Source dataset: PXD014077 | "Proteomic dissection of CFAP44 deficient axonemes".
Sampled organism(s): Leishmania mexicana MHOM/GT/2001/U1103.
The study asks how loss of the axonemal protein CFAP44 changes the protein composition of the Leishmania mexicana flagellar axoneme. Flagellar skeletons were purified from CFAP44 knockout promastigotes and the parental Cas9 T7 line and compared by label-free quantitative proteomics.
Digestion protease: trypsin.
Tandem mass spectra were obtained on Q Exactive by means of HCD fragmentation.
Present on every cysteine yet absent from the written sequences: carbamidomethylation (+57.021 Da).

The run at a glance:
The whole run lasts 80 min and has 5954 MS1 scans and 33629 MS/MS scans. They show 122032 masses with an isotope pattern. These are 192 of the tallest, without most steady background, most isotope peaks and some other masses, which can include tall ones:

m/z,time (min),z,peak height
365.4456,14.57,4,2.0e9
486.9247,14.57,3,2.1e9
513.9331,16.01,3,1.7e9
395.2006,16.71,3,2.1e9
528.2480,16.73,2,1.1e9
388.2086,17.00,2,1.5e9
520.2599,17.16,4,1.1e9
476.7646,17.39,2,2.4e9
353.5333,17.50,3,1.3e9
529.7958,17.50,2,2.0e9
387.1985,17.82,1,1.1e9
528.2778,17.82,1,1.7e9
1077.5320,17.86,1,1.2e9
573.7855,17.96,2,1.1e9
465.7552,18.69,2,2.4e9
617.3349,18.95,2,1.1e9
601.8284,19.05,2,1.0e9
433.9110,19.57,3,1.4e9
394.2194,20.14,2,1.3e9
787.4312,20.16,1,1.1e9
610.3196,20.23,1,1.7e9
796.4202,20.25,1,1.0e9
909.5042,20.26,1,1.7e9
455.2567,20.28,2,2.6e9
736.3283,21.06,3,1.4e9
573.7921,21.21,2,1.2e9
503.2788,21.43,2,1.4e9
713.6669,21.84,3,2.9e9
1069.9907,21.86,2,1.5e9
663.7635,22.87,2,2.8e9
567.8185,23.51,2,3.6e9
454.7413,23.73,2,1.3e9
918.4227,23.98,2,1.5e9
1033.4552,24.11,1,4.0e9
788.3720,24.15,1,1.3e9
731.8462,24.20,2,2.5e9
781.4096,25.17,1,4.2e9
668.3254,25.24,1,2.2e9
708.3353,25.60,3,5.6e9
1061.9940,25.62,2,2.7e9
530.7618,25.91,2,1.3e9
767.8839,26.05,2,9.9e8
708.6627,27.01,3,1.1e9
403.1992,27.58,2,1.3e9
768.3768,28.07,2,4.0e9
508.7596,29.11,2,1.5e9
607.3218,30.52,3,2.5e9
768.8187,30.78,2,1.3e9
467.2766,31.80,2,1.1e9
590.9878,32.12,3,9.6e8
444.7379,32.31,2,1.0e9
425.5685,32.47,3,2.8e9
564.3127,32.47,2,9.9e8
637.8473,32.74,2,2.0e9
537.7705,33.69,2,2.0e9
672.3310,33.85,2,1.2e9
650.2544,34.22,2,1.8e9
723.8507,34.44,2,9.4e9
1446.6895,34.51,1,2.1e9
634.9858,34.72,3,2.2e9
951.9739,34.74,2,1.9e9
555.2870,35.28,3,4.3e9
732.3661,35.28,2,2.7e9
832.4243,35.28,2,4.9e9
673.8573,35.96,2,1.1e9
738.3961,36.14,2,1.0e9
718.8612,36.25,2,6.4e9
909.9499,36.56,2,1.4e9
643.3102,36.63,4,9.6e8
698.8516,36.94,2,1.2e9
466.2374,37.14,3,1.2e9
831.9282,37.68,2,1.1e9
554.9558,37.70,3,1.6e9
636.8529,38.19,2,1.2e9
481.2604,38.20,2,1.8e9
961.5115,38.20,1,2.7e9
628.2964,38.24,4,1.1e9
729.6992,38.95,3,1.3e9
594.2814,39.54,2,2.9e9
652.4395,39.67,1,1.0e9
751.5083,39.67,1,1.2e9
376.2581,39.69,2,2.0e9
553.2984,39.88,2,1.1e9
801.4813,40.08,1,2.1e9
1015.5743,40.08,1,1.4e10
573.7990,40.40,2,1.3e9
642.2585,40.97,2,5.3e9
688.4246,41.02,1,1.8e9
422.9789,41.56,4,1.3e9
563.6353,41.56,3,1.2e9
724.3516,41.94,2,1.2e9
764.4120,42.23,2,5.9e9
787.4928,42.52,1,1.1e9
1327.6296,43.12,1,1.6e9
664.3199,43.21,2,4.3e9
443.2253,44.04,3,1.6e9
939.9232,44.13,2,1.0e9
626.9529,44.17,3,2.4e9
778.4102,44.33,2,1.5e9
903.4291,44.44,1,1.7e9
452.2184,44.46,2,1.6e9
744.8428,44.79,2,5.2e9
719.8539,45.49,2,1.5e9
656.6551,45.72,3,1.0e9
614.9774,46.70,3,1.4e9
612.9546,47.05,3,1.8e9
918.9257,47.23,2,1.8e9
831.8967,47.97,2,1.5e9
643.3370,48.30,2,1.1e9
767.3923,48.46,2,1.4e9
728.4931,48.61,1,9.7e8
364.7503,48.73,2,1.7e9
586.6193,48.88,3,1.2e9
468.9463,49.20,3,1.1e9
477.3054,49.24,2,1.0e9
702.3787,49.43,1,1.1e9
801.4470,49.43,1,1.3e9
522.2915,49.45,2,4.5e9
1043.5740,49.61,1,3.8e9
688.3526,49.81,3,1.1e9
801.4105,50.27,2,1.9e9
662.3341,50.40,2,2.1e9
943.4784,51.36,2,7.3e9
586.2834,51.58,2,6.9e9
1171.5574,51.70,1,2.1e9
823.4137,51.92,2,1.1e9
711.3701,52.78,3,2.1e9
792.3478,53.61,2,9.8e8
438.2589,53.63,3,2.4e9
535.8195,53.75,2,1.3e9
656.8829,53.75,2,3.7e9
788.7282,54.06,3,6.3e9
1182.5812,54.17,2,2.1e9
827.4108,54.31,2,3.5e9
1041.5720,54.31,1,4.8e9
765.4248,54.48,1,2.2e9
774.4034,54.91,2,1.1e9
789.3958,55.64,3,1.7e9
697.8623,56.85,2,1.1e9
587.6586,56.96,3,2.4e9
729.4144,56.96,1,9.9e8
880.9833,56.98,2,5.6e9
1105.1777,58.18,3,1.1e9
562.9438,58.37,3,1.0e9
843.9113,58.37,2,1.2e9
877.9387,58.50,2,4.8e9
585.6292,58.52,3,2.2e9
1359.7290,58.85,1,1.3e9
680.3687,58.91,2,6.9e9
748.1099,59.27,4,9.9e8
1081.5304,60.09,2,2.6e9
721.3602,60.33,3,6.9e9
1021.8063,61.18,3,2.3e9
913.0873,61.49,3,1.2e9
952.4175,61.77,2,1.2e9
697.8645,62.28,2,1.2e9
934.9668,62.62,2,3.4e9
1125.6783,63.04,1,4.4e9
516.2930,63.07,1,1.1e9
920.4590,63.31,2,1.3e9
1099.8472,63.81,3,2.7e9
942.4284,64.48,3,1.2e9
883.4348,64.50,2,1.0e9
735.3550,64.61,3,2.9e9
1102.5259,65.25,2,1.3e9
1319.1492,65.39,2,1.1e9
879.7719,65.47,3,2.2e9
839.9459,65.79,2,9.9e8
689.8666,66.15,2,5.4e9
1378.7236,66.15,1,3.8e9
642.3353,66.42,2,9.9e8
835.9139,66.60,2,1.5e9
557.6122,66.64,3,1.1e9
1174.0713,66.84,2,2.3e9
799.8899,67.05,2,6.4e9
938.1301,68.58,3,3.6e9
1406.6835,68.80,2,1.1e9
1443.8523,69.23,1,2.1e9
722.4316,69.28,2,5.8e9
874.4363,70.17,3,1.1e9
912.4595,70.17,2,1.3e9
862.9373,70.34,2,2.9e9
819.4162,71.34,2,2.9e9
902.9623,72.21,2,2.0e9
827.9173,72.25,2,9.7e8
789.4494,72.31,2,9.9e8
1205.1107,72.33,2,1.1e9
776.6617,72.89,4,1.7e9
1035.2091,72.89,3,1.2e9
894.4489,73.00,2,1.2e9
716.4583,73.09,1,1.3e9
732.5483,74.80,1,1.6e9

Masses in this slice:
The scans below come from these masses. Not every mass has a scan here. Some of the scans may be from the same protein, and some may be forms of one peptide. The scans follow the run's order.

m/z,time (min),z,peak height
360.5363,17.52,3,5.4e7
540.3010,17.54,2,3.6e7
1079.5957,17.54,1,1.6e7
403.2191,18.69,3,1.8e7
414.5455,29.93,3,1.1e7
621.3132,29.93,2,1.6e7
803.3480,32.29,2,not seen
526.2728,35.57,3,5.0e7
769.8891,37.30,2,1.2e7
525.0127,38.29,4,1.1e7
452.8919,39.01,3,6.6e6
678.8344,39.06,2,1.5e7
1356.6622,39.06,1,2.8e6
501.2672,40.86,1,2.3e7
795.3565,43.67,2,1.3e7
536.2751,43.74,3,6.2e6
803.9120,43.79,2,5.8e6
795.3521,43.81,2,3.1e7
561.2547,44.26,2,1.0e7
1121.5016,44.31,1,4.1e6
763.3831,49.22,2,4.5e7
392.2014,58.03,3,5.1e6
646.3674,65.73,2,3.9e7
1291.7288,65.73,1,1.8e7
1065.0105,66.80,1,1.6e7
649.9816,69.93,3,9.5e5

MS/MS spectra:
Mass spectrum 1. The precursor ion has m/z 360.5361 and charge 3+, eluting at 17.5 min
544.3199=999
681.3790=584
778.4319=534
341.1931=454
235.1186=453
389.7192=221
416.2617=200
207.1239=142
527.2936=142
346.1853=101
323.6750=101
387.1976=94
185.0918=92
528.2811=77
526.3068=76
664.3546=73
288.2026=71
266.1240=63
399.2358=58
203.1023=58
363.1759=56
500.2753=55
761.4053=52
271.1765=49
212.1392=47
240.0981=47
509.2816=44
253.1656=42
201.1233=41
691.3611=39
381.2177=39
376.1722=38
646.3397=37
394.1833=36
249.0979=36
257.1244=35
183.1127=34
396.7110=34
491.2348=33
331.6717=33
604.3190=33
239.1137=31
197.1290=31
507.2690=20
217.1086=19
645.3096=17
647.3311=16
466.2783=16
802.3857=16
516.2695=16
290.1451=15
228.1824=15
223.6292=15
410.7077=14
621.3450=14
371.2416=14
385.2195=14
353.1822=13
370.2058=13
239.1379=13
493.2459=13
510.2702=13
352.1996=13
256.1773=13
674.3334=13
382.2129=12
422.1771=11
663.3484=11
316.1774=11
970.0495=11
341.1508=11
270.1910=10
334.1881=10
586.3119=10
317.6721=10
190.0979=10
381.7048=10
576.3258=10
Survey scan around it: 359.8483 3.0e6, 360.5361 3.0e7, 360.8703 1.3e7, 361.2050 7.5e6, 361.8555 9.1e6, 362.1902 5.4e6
Matches:
#1 TTVPHQQLR, confident
Peak labels:
183.11 int(TV-H2O)
185.09 b2-H2O
197.13 int(VP)
201.12 int(TV)
203.10 b2
207.12 int(PH-CO)
235.12 int(PH)
257.12 int(QQ)
266.12 int(HQ)
270.19 y2-H2O
271.18 y2-NH3
288.20 y2
334.19 int(VPH)
341.19 y5^2
363.18 int(PHQ)
370.21 int(QQL)
389.72 y6^2
394.18 int(HQQ)
399.24 y3-NH3
416.26 y3
491.23 int(PHQQ)
507.27 int(HQQL)
526.31 y4-H2O
527.29 y4-NH3
544.32 y4
604.32 int(PHQQL)
664.35 y5-NH3
681.38 y5
761.41 y6-NH3
778.43 y6

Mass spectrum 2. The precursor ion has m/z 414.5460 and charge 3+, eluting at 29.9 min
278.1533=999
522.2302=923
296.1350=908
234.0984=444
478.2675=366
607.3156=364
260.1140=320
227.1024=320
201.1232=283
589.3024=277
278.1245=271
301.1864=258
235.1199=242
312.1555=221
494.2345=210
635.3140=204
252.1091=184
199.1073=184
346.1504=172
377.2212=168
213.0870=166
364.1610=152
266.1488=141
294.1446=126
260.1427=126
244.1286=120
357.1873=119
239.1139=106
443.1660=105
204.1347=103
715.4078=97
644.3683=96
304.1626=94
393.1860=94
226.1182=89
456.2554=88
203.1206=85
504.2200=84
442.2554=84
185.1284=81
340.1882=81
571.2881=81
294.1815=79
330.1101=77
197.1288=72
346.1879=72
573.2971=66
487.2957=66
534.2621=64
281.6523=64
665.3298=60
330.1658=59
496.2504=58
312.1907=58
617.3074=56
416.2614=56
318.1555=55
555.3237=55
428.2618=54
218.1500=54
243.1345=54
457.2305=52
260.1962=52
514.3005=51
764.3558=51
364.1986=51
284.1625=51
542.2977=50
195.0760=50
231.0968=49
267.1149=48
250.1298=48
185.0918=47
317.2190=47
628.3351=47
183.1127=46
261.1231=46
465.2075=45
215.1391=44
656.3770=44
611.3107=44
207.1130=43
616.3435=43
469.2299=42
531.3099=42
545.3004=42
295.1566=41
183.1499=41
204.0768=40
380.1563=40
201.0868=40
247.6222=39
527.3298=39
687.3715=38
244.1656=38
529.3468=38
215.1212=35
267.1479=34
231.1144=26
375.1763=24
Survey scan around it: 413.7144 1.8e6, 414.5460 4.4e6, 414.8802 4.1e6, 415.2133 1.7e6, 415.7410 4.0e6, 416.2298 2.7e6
Matches:
#1 GTHPEIETVMK, confident
Peak labels:
183.11 int(TV-H2O)
199.11 int(PE-CO)
201.12 int(TV)
203.12 int(VM-CO)
213.09 int(ET-H2O)
215.14 int(EI-CO)
227.10 int(PE)
231.10 int(ET)
231.11 int(VM)
235.12 int(HP)
239.11 int(TH)
243.13 int(EI)
260.14 y2-H2O
261.12 y2-NH3
278.12 b3-H2O
278.15 y2
295.16 y5-H2O^2
296.14 b3
304.16 y5^2
312.16 int(ETV-H2O)
330.17 int(ETV)
340.19 int(PEI)
346.15 int(HPE-H2O)
364.16 int(HPE)
375.18 b4-H2O
377.22 y3
393.19 b4
465.21 int(THPE)
469.23 int(PEIE)
478.27 y4
494.23 a5
504.22 b5-H2O
522.23 b5
589.30 y5-H2O
607.32 y5
617.31 b6-H2O
635.31 b6
764.36 b7

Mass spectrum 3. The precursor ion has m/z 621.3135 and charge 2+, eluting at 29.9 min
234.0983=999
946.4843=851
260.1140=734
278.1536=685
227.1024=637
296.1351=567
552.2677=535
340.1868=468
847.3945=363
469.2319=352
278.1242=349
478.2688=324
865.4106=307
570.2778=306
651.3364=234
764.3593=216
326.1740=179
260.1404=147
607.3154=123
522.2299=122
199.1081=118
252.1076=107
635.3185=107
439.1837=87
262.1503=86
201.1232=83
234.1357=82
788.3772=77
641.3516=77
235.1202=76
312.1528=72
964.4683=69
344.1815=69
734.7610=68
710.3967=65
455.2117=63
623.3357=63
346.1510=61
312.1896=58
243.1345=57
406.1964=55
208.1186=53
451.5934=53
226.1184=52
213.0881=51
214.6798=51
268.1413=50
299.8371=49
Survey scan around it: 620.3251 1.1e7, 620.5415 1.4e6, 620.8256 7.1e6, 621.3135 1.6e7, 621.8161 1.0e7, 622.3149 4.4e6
The same neutral mass as scan 2, in a different charge state and at about the same time. The peaks in common include scan 2's b3, b5, b6, b7, y2, y4 and y5.
Matches:
#1 GTHPEIETVMK, confident
Peak labels:
260.14 y2-H2O
268.14 a3
278.12 b3-H2O
278.15 y2
296.14 b3
326.17 int(IET-H2O)
340.19 int(PEI)
344.18 int(IET)
469.23 int(PEIE)
478.27 y4
522.23 b5
570.28 int(PEIET)
607.32 y5
635.32 b6
764.36 b7
847.39 b8-H2O
865.41 b8
946.48 y8
964.47 b9

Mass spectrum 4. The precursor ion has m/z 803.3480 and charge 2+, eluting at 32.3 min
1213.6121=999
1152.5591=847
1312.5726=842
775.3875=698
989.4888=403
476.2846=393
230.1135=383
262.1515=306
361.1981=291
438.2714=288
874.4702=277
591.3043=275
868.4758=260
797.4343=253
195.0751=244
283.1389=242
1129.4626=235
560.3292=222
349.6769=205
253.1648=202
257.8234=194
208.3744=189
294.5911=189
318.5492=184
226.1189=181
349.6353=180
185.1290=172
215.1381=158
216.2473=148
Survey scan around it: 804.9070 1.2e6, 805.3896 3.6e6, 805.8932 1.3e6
Matches:
#1 TQCYDVM[Oxidation]TDTLSR, fairly confident
Peak labels:
230.11 b2
262.15 y2
476.28 y4
591.30 y5
989.49 y9-CH4SO
1152.56 y10-CH4SO

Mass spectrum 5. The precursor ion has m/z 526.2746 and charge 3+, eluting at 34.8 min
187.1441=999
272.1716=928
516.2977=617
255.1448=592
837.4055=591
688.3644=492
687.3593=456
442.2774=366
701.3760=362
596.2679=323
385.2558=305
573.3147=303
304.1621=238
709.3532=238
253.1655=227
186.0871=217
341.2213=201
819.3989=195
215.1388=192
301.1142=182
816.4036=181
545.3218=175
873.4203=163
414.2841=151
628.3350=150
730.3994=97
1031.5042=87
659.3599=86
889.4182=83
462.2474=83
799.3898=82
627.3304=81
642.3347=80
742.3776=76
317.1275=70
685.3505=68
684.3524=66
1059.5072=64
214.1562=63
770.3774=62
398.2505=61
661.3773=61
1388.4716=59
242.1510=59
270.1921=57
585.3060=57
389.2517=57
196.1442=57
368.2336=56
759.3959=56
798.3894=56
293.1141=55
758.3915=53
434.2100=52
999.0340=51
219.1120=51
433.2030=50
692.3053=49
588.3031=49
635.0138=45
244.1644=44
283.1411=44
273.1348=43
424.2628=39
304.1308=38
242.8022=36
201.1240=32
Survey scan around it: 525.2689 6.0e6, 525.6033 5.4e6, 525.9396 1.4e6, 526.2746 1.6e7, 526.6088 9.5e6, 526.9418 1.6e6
Matches:
#1 LRATMNADGQMLPR picked at isotope +3, confident
Peak labels:
186.09 int(NA)
253.17 b2-NH3
255.14 y2-NH3
270.19 b2
272.17 y2
301.11 int(NAD)
304.13 int(ATM)
317.13 int(MNA)
385.26 y3
414.28 a4
424.26 b4-H2O
442.28 b4
516.30 y4
545.32 a5
573.31 b5
627.33 y5-NH3
628.34 y5-NH3 iso1
684.35 y6-NH3
685.35 y6-NH3 iso1
687.36 b6
688.36 b6 iso1
701.38 y6
730.40 a7
758.39 b7
759.40 b7 iso1
798.39 y7-H2O
799.39 y7-H2O iso1
816.40 y7
873.42 b8

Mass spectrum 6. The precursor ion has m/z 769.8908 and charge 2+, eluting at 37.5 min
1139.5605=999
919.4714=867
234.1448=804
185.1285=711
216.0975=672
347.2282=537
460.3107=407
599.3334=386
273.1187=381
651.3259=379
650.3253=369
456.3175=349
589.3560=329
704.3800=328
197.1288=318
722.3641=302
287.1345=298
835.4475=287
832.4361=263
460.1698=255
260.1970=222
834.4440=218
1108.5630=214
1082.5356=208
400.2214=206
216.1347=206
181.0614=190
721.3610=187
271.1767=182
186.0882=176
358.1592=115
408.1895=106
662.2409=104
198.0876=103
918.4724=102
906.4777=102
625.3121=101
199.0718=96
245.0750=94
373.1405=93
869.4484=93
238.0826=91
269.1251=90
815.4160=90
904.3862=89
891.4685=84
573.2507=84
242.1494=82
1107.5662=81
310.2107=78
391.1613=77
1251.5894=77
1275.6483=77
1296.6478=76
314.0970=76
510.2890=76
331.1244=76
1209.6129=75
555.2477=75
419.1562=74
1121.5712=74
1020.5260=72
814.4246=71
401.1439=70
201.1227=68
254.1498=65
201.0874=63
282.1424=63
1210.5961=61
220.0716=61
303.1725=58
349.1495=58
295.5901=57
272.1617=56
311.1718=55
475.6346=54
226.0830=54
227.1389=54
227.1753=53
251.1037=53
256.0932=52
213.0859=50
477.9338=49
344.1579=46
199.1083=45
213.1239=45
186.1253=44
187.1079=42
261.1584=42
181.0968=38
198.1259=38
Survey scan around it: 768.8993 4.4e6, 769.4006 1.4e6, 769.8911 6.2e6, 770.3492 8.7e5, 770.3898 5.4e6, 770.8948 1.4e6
Matches:
#1 LASQGYSQDELLSK, confident
Peak labels:
185.13 b2
186.09 int(QG)
198.09 int(SQ-H2O)
201.12 int(LS)
216.10 int(SQ)
216.13 y2-H2O
227.18 int(LL)
234.14 y2
245.08 int(DE)
251.10 int(YS)
254.15 b3-H2O
269.13 int(ASQ-H2O)
272.16 b3
273.12 int(SQG)
287.13 int(ASQ)
331.12 int(SQD)
344.16 int(ASQG)
347.23 y3
349.15 int(QGY)
358.16 int(DEL)
400.22 b4
460.17 int(SQDE)
460.31 y4
589.36 y5
625.31 y11-H2O^2
704.38 y6
814.42 y7-H2O
815.42 y7-NH3
832.44 y7
919.47 y8
1082.54 y9
1139.56 y10

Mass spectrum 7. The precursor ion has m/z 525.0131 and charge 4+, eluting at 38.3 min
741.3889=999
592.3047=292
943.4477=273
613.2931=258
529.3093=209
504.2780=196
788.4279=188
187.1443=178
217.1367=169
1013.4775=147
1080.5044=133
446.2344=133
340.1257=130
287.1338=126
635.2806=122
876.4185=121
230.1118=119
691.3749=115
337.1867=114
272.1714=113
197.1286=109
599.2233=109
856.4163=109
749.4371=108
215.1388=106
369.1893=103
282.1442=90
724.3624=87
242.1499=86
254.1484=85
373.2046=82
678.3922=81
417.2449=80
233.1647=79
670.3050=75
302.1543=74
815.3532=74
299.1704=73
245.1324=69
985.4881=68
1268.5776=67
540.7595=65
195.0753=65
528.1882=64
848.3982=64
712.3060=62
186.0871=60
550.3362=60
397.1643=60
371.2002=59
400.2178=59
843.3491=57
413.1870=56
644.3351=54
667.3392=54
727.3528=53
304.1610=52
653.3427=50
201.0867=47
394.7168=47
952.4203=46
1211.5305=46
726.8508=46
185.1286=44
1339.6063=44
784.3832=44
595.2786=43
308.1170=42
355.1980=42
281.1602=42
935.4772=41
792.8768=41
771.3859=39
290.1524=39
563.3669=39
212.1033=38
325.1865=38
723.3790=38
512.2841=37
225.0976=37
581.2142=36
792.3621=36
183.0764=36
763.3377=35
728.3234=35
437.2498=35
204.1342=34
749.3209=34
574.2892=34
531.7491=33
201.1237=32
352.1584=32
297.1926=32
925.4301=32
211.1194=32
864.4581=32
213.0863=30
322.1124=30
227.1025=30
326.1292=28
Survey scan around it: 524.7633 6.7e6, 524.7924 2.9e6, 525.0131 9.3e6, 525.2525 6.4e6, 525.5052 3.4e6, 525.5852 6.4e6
Matches:
#1 ITQGIMLAGMHSDPDRPEK picked at isotope +1, confident
Peak labels:
187.14 a2
197.13 b2-H2O
215.14 b2
242.15 int(LAG)
287.13 int(TQG)
299.17 int(QGI)
302.15 int(GIM)
322.11 int(HSD-H2O)
325.19 b3-H2O
326.13 int(GMH)
340.13 int(HSD)
355.20 y3-H2O
369.19 int(PDR)
371.20 y6^2
373.20 y3
397.16 int(AGMH)
400.22 b4
512.28 y4-NH3
529.31 y4
531.75 y9-H2O^2
540.76 y9^2
595.28 int(PDRPE)
670.31 y12^2
723.38 y6-H2O
724.36 y6-NH3
726.85 b14^2
727.35 b14^2 iso1
741.39 y6
792.36 y14^2
856.42 y7
925.43 y8-H2O
943.45 y8
1080.50 y9
1268.58 y11
1339.61 y12

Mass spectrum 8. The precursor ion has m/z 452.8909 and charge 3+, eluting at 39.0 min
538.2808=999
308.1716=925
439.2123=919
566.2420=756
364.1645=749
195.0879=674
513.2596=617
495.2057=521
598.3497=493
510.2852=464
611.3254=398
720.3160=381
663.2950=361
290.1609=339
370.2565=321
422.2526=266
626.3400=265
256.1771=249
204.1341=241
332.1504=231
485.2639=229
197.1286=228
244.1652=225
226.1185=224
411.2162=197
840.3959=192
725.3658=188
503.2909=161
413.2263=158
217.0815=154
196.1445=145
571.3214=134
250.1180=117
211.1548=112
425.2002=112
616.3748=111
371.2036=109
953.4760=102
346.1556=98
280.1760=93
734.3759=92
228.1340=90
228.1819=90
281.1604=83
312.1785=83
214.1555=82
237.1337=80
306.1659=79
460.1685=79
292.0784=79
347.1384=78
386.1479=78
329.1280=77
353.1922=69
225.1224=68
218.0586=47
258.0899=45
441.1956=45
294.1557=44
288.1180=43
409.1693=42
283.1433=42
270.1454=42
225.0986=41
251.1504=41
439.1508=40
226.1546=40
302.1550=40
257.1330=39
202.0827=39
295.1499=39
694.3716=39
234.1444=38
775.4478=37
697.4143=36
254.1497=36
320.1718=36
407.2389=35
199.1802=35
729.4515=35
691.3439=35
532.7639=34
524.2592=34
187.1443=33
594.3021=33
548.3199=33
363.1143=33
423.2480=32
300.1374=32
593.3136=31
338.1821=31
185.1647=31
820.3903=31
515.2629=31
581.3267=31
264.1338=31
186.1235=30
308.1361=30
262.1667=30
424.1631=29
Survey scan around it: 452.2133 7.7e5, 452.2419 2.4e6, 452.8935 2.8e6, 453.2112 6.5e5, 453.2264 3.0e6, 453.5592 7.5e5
Matches:
#1 HGIMVVGPAMCGK, confident
Peak labels:
186.12 y2-H2O
195.09 b2
204.13 y2
218.06 int(CG)
226.12 int(GPA)
254.15 int(VGP)
280.18 a3
290.16 b3-H2O
292.08 int(MC)
300.14 int(PAM)
302.16 int(GIM)
308.17 b3
332.15 y6^2
346.16 y3-H2O
347.14 y3-NH3
363.11 int(AMC)
364.16 y3
411.22 a4
439.21 b4
460.17 int(PAMC)
495.21 y4
510.29 a5
538.28 b5
566.24 y5
663.30 y6
694.37 b7
720.32 y7

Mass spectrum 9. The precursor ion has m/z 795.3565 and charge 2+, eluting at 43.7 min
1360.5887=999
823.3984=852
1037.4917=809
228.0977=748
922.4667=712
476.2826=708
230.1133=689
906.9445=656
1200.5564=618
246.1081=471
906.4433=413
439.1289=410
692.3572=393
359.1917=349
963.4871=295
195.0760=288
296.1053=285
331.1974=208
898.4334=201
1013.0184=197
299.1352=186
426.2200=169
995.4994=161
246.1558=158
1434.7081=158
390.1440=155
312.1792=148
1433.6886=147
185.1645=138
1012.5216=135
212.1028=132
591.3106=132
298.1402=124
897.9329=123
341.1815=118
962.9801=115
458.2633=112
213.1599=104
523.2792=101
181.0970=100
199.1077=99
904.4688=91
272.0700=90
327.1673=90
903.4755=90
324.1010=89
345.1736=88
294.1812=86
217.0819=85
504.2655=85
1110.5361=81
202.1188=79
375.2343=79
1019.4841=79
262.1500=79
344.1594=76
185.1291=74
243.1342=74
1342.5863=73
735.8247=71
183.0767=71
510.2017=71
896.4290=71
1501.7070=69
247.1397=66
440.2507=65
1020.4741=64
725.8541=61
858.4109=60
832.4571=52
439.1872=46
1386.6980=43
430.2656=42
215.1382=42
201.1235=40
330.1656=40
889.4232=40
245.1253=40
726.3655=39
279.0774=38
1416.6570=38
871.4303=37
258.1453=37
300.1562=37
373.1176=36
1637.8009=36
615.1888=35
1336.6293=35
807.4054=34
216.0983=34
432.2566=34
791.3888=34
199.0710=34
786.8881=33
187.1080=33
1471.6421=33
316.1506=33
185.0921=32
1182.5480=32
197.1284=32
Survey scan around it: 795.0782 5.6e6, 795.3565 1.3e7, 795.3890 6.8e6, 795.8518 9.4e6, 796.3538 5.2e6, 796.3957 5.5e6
Relative to scan 4, this peptide measures about 15.98 Da lighter. Shared peaks include scan 4's b2, y2, y4 and y5.
Matches:
#1 TQCYDVMTDTLSR, fairly confident
Peak labels:
197.13 int(TL-H2O)
199.07 int(TD-H2O)
201.12 int(LS)
202.12 a2
212.10 b2-H2O
215.14 int(TL)
217.08 int(TD)
230.11 b2
245.13 y2-NH3
262.15 y2
296.11 int(CY-CO)
324.10 int(CY)
330.17 int(DTL)
373.12 b3-NH3
375.23 y3
390.14 b3
439.13 int(CYD)
476.28 y4
591.31 y5
692.36 y6
735.82 y12-H2O^2
823.40 y7
922.47 y8
1019.48 y9-H2O
1020.47 y9-NH3
1037.49 y9
1182.55 y10-H2O
1200.56 y10
1342.59 y11-H2O
1360.59 y11

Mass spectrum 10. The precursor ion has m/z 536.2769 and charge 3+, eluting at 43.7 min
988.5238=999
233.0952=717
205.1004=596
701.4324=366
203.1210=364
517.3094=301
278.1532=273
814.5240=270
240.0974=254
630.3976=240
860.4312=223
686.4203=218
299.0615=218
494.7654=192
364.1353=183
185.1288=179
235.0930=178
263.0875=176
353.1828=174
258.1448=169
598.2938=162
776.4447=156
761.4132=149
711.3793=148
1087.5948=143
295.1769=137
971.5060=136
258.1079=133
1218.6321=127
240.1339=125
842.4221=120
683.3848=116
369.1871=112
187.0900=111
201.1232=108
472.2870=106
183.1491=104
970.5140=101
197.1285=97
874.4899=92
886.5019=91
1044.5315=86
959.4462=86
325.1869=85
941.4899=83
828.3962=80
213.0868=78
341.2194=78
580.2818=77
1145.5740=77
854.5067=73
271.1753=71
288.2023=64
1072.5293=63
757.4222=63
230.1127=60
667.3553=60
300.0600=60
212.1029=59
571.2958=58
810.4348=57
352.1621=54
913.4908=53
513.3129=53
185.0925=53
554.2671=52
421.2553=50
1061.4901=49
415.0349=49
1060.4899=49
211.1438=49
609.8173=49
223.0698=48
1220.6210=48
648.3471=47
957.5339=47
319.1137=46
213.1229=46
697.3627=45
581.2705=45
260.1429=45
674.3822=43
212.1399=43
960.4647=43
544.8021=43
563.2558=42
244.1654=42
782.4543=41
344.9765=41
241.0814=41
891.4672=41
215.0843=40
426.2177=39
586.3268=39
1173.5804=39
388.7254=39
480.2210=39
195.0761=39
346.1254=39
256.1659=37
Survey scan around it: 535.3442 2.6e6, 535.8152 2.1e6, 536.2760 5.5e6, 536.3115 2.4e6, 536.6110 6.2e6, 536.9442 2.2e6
Matches:
#1 GVTMMVPDRQTIMK, confident
Peak labels:
240.13 b3-H2O
258.14 b3
260.14 y2-H2O
278.15 y2
346.13 int(TMM-H2O)
364.14 int(TMM)
369.19 int(PDR)
388.73 y6^2
494.77 y8^2
598.29 int(PDRQT)
609.82 y10^2
711.38 int(PDRQTI)
776.44 y6
891.47 y7
970.51 y8-H2O
971.51 y8-NH3
988.52 y8
1087.59 y9
1218.63 y10

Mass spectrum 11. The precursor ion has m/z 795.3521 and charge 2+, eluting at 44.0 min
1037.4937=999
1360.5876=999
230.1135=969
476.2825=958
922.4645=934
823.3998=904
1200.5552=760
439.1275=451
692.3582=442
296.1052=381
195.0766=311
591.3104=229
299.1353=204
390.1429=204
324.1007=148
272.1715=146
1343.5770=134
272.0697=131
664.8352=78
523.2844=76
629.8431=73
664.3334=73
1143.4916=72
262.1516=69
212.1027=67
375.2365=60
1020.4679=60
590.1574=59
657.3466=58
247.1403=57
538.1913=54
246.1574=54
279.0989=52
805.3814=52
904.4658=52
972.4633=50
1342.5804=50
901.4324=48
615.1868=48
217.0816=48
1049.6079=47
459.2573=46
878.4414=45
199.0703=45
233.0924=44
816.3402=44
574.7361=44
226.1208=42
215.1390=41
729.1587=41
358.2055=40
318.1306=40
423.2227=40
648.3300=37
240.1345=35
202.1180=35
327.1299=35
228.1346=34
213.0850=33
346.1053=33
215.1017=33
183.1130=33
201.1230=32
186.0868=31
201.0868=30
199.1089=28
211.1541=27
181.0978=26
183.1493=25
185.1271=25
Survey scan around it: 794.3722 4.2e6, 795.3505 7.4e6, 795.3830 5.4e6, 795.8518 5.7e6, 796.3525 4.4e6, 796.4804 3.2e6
Same precursor as scan 9 and at about the same time. Recurring here: scan 9's y4, y5, y6, y7, y8, y9, y10 and y11.
Matches:
#1 TQCYDVMTDTLSR, confident
Peak labels:
183.11 int(LS-H2O)
199.07 int(TD-H2O)
201.12 int(LS)
202.12 a2
212.10 b2-H2O
213.09 b2-NH3
215.10 int(DV)
215.14 int(TL)
217.08 int(TD)
230.11 b2
262.15 y2
279.10 int(YD)
296.11 int(CY-CO)
318.13 int(TDT)
324.10 int(CY)
358.21 y3-NH3
375.24 y3
390.14 b3
439.13 int(CYD)
459.26 y4-NH3
476.28 y4
591.31 y5
692.36 y6
805.38 y7-H2O
823.40 y7
922.46 y8
1020.47 y9-NH3
1037.49 y9
1200.56 y10
1342.58 y11-H2O
1360.59 y11

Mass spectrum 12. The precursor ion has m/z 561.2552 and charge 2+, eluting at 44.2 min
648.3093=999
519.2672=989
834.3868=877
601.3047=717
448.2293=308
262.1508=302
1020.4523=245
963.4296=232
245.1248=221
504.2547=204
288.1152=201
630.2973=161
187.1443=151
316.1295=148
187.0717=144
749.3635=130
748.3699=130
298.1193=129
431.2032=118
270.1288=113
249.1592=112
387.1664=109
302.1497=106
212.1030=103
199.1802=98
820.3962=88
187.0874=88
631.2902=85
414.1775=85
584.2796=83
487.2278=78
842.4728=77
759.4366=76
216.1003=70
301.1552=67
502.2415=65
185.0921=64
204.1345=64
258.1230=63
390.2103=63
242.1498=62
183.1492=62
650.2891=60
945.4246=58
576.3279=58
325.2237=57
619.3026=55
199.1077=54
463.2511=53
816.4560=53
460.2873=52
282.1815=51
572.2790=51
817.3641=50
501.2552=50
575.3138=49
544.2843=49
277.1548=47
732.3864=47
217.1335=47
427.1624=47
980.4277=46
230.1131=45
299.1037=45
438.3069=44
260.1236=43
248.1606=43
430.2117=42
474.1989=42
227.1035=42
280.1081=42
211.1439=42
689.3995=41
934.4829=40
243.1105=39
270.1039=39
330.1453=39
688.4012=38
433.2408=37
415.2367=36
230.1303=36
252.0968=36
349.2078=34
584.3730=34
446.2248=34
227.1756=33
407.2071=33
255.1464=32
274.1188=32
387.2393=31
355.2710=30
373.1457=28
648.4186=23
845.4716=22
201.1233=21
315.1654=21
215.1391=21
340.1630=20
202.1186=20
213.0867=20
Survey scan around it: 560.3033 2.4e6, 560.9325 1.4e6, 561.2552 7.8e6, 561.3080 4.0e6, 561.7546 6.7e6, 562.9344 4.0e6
Matches:
#1 TGEWEAWSR, confident
Peak labels:
187.07 int(GE)
230.13 int(AW-CO)
245.12 y2-NH3
258.12 int(AW)
260.12 a3
262.15 y2
274.12 int(WS)
288.12 b3
298.12 int(EW-H2O)
316.13 int(EW)
387.17 int(WEA)
431.20 y3-NH3
448.23 y3
474.20 b4
501.26 y4-H2O
502.24 y4-NH3
519.27 y4
630.30 y5-H2O
648.31 y5
817.36 y6-NH3
834.39 y6
945.42 y7-H2O
963.43 y7
1020.45 y8
Probably mixed in: TLM[Oxidation]ALDTIAR (2+, m/z 560.81): b2 215.14, y4 460.29, y5 575.31, y6 688.40, y7 759.44

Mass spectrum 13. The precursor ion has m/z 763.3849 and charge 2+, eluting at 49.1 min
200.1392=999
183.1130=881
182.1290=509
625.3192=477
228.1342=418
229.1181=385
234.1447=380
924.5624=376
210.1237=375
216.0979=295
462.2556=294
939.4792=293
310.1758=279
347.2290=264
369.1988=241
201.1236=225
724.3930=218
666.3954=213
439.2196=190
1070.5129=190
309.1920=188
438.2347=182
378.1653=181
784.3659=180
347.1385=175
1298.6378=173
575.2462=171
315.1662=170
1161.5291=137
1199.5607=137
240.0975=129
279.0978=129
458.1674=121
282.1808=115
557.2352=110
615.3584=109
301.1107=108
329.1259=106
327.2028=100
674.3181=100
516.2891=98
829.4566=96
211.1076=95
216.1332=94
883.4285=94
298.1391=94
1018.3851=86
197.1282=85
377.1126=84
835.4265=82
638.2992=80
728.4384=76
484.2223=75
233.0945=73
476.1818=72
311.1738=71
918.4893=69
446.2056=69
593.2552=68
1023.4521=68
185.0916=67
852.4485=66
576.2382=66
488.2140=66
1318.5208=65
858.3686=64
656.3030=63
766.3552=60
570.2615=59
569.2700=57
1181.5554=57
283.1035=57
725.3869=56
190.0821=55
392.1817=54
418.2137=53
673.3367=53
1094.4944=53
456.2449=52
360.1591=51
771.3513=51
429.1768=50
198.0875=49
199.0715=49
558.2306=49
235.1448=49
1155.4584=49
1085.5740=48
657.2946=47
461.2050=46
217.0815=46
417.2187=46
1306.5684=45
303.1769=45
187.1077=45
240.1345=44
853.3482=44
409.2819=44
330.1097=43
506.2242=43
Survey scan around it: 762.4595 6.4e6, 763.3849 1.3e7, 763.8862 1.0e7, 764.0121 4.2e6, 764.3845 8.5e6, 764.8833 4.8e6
Matches:
#1 QVVEMSQVYDLSK, confident
Peak labels:
183.11 int(LS-H2O)
198.09 int(SQ-H2O)
200.14 a2
201.12 int(LS)
210.12 b2-H2O
211.11 b2-NH3
216.10 int(SQ)
216.13 y2-H2O
228.13 b2
229.12 int(VE)
234.14 y2
279.10 int(YD)
309.19 b3-H2O
310.18 b3-NH3
315.17 int(SQV)
327.20 b3
329.13 int(MSQ-H2O)
347.14 int(MSQ)
347.23 y3
360.16 int(VEM)
378.17 int(VYD)
392.18 int(YDL)
418.21 y7-NH3^2
438.23 b4-H2O
439.22 b4-NH3
446.21 int(MSQV)
456.24 b4
462.26 y4
476.18 int(EMSQ)
506.22 int(QVYD)
569.27 b5-H2O
570.26 b5-NH3
625.32 y5
656.30 b6-H2O
657.29 b6-NH3
674.32 b6
724.39 y6
784.37 b7-H2O
835.43 y7-NH3
852.45 y7
883.43 b8-H2O
939.48 y8
1070.51 y9
1161.53 b10-H2O
1181.56 y10-H2O
1199.56 y10
1298.64 y11

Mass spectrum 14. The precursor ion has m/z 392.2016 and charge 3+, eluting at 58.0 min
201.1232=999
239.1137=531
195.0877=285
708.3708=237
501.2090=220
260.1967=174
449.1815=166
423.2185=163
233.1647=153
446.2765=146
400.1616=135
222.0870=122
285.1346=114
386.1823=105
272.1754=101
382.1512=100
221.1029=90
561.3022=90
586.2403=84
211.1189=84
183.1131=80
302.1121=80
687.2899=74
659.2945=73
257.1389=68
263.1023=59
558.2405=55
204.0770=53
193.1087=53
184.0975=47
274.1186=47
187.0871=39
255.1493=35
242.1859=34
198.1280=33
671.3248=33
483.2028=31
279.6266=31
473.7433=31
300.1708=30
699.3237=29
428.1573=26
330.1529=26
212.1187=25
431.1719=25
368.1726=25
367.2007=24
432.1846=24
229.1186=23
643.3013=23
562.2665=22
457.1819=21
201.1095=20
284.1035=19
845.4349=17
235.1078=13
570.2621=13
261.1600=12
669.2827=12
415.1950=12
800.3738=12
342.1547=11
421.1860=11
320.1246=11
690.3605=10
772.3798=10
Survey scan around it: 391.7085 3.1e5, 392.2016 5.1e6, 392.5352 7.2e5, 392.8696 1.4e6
Matches:
#1 DITHFDWLK, confident
Peak labels:
201.12 a2
229.12 b2
242.19 y2-H2O
260.20 y2
368.17 int(THF-H2O)
386.18 int(THF)
400.16 int(HFD)
415.20 int(DWL)
423.22 y6^2
446.28 y3
449.18 int(FDW)
473.74 y7^2
501.21 int(THFD)
561.30 y4
562.27 int(FDWL)
586.24 int(HFDW)
690.36 y5-H2O
708.37 y5
845.43 y6

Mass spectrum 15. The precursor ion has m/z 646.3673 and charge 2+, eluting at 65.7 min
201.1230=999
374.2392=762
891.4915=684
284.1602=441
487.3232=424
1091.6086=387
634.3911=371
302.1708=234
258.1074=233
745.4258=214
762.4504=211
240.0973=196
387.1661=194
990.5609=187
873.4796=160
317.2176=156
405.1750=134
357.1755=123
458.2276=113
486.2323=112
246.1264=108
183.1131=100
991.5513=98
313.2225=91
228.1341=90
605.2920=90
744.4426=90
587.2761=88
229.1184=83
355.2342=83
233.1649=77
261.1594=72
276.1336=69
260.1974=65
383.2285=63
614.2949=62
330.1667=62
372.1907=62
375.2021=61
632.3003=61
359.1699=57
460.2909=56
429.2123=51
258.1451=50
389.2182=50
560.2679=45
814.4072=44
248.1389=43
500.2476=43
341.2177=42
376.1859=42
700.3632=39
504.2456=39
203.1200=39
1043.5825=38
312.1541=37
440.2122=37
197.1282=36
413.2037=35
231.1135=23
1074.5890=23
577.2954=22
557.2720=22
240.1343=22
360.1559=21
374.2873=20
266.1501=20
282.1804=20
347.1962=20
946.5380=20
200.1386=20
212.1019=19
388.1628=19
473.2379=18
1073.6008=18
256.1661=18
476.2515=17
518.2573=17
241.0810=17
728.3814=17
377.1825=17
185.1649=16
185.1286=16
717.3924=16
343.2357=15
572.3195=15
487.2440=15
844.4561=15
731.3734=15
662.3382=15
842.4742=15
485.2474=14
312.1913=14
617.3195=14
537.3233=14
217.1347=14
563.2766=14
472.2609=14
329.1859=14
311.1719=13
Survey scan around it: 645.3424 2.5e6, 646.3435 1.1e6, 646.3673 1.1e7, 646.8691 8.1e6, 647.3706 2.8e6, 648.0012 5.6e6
Matches:
#1 TVTVEQFLGGIK, confident
Peak labels:
183.11 b2-H2O
201.12 b2
228.13 int(LGG)
229.12 int(VE)
233.16 int(FL-CO)
240.10 int(EQ-H2O)
248.14 int(QF-CO)
258.11 int(EQ)
260.20 y2
261.16 int(FL)
276.13 int(QF)
284.16 b3-H2O
302.17 b3
312.15 int(TVE-H2O)
317.22 y3
330.17 int(TVE)
341.22 int(LGGI)
357.18 int(VEQ)
374.24 y4
375.20 int(FLGG)
383.23 b4-H2O
387.17 int(EQF-H2O)
389.22 int(QFL)
405.18 int(EQF)
458.23 int(TVEQ)
487.32 y5
504.25 int(VEQF)
518.26 int(EQFL)
634.39 y6
745.43 y7-NH3
762.45 y7
873.48 y8-H2O
891.49 y8
990.56 y9
1073.60 y10-H2O
1074.59 y10-NH3
1091.61 y10

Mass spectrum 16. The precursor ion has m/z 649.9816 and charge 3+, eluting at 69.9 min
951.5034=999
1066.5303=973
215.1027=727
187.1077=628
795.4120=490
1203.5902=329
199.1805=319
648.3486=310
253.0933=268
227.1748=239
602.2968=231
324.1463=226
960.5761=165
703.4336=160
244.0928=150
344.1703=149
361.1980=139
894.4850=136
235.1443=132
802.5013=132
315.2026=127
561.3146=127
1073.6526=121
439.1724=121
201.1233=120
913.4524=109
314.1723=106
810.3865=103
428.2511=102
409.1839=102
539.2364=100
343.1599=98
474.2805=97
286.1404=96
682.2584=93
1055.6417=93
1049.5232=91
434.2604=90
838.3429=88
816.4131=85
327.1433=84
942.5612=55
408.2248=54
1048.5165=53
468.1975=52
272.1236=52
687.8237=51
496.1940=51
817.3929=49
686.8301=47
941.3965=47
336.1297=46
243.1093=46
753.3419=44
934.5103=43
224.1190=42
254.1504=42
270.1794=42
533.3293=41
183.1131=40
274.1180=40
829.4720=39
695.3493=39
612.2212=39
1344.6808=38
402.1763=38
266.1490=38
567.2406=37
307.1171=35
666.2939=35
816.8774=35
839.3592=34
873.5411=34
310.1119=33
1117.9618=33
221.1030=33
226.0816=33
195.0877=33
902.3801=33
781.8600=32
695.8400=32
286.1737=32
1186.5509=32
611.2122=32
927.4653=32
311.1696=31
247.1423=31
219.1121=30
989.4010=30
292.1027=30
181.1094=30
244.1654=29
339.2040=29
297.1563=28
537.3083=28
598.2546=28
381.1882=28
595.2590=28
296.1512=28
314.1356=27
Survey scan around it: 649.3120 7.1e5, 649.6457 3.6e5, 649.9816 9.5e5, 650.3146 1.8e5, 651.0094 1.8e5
Matches:
#1 VDVAGDWHDGVFSSLWR picked at isotope +2, confident
Peak labels:
183.11 int(SL-H2O)
187.11 a2
201.12 int(SL)
215.10 b2
244.09 int(AGD)
247.14 int(VF)
253.09 int(HD)
272.12 int(DGV)
286.14 int(DVA)
286.17 a3
296.15 int(WH-CO)
310.11 int(HDG)
314.17 b3
324.15 int(WH)
343.16 int(DVAG)
344.17 y2-NH3
361.20 y2
409.18 int(HDGV)
439.17 int(DWH)
474.28 y3
496.19 int(GDWH)
539.24 b6-H2O
561.31 y4
602.30 y10^2
648.35 y5
686.83 y11-NH3^2
695.35 y11^2
795.41 y6
816.88 y14^2
894.49 y7
951.50 y8
1048.52 y9-H2O
1049.52 y9-NH3
1066.53 y9
1186.55 y10-NH3
1203.59 y10

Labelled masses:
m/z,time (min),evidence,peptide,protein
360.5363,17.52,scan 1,TTVPHQQLR,"Dynein heavy chain, cytoplasmic (E9AXH6)"
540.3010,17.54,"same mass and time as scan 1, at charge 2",TTVPHQQLR,"Dynein heavy chain, cytoplasmic (E9AXH6)"
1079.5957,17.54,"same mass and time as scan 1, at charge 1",TTVPHQQLR,"Dynein heavy chain, cytoplasmic (E9AXH6)"
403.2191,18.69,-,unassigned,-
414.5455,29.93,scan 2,GTHPEIETVMK,"Dynein heavy chain, cytoplasmic (E9AXH6)"
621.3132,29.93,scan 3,GTHPEIETVMK,"Dynein heavy chain, cytoplasmic (E9AXH6)"
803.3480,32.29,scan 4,TQCYDVM[Oxidation]TDTLSR,"Dynein heavy chain, cytoplasmic (E9AXH6)"
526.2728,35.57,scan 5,LRATMNADGQMLPR picked at isotope +3,"Dynein heavy chain, cytoplasmic (E9AXH6)"
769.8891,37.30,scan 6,LASQGYSQDELLSK,"Dynein heavy chain, cytoplasmic (E9AXH6)"
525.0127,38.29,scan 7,ITQGIMLAGMHSDPDRPEK picked at isotope +1,"Dynein heavy chain, cytoplasmic (E9AXH6)"
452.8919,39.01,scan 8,HGIMVVGPAMCGK,"Dynein heavy chain, cytoplasmic (E9AXH6)"
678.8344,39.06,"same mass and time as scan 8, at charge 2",HGIMVVGPAMCGK,"Dynein heavy chain, cytoplasmic (E9AXH6)"
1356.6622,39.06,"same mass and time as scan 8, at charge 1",HGIMVVGPAMCGK,"Dynein heavy chain, cytoplasmic (E9AXH6)"
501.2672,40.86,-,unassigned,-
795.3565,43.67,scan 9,TQCYDVMTDTLSR,"Dynein heavy chain, cytoplasmic (E9AXH6)"
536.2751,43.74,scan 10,GVTMMVPDRQTIMK,"Dynein heavy chain, cytoplasmic (E9AXH6)"
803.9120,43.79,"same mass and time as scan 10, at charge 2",GVTMMVPDRQTIMK,"Dynein heavy chain, cytoplasmic (E9AXH6)"
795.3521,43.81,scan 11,TQCYDVMTDTLSR,"Dynein heavy chain, cytoplasmic (E9AXH6)"
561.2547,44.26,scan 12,TGEWEAWSR,"Dynein heavy chain, cytoplasmic (E9AXH6)"
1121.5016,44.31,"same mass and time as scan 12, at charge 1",TGEWEAWSR,"Dynein heavy chain, cytoplasmic (E9AXH6)"
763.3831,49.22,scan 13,QVVEMSQVYDLSK,"Dynein heavy chain, cytoplasmic (E9AXH6)"
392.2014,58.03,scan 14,DITHFDWLK,"Dynein heavy chain, cytoplasmic (E9AXH6)"
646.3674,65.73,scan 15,TVTVEQFLGGIK,"Dynein heavy chain, cytoplasmic (E9AXH6)"
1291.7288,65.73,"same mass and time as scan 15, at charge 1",TVTVEQFLGGIK,"Dynein heavy chain, cytoplasmic (E9AXH6)"
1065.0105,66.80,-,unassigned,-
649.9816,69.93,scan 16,VDVAGDWHDGVFSSLWR picked at isotope +2,"Dynein heavy chain, cytoplasmic (E9AXH6)"

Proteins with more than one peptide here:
- Scans 1, 2, 3, 4, 5, 6, 7, 8, 9, 10, 11, 12, 13, 14, 15 and 16: 13 peptides of Dynein heavy chain, cytoplasmic (LMXM_25_0980, E9AXH6). These scans cover residues 1894-1902, 2087-2100, 2103-2116, 2201-2211, 2240-2274, 2289-2305, 2396-2409, 2543-2551, 2604-2615, 2687-2699 and 2808-2826 of its 4702 residues.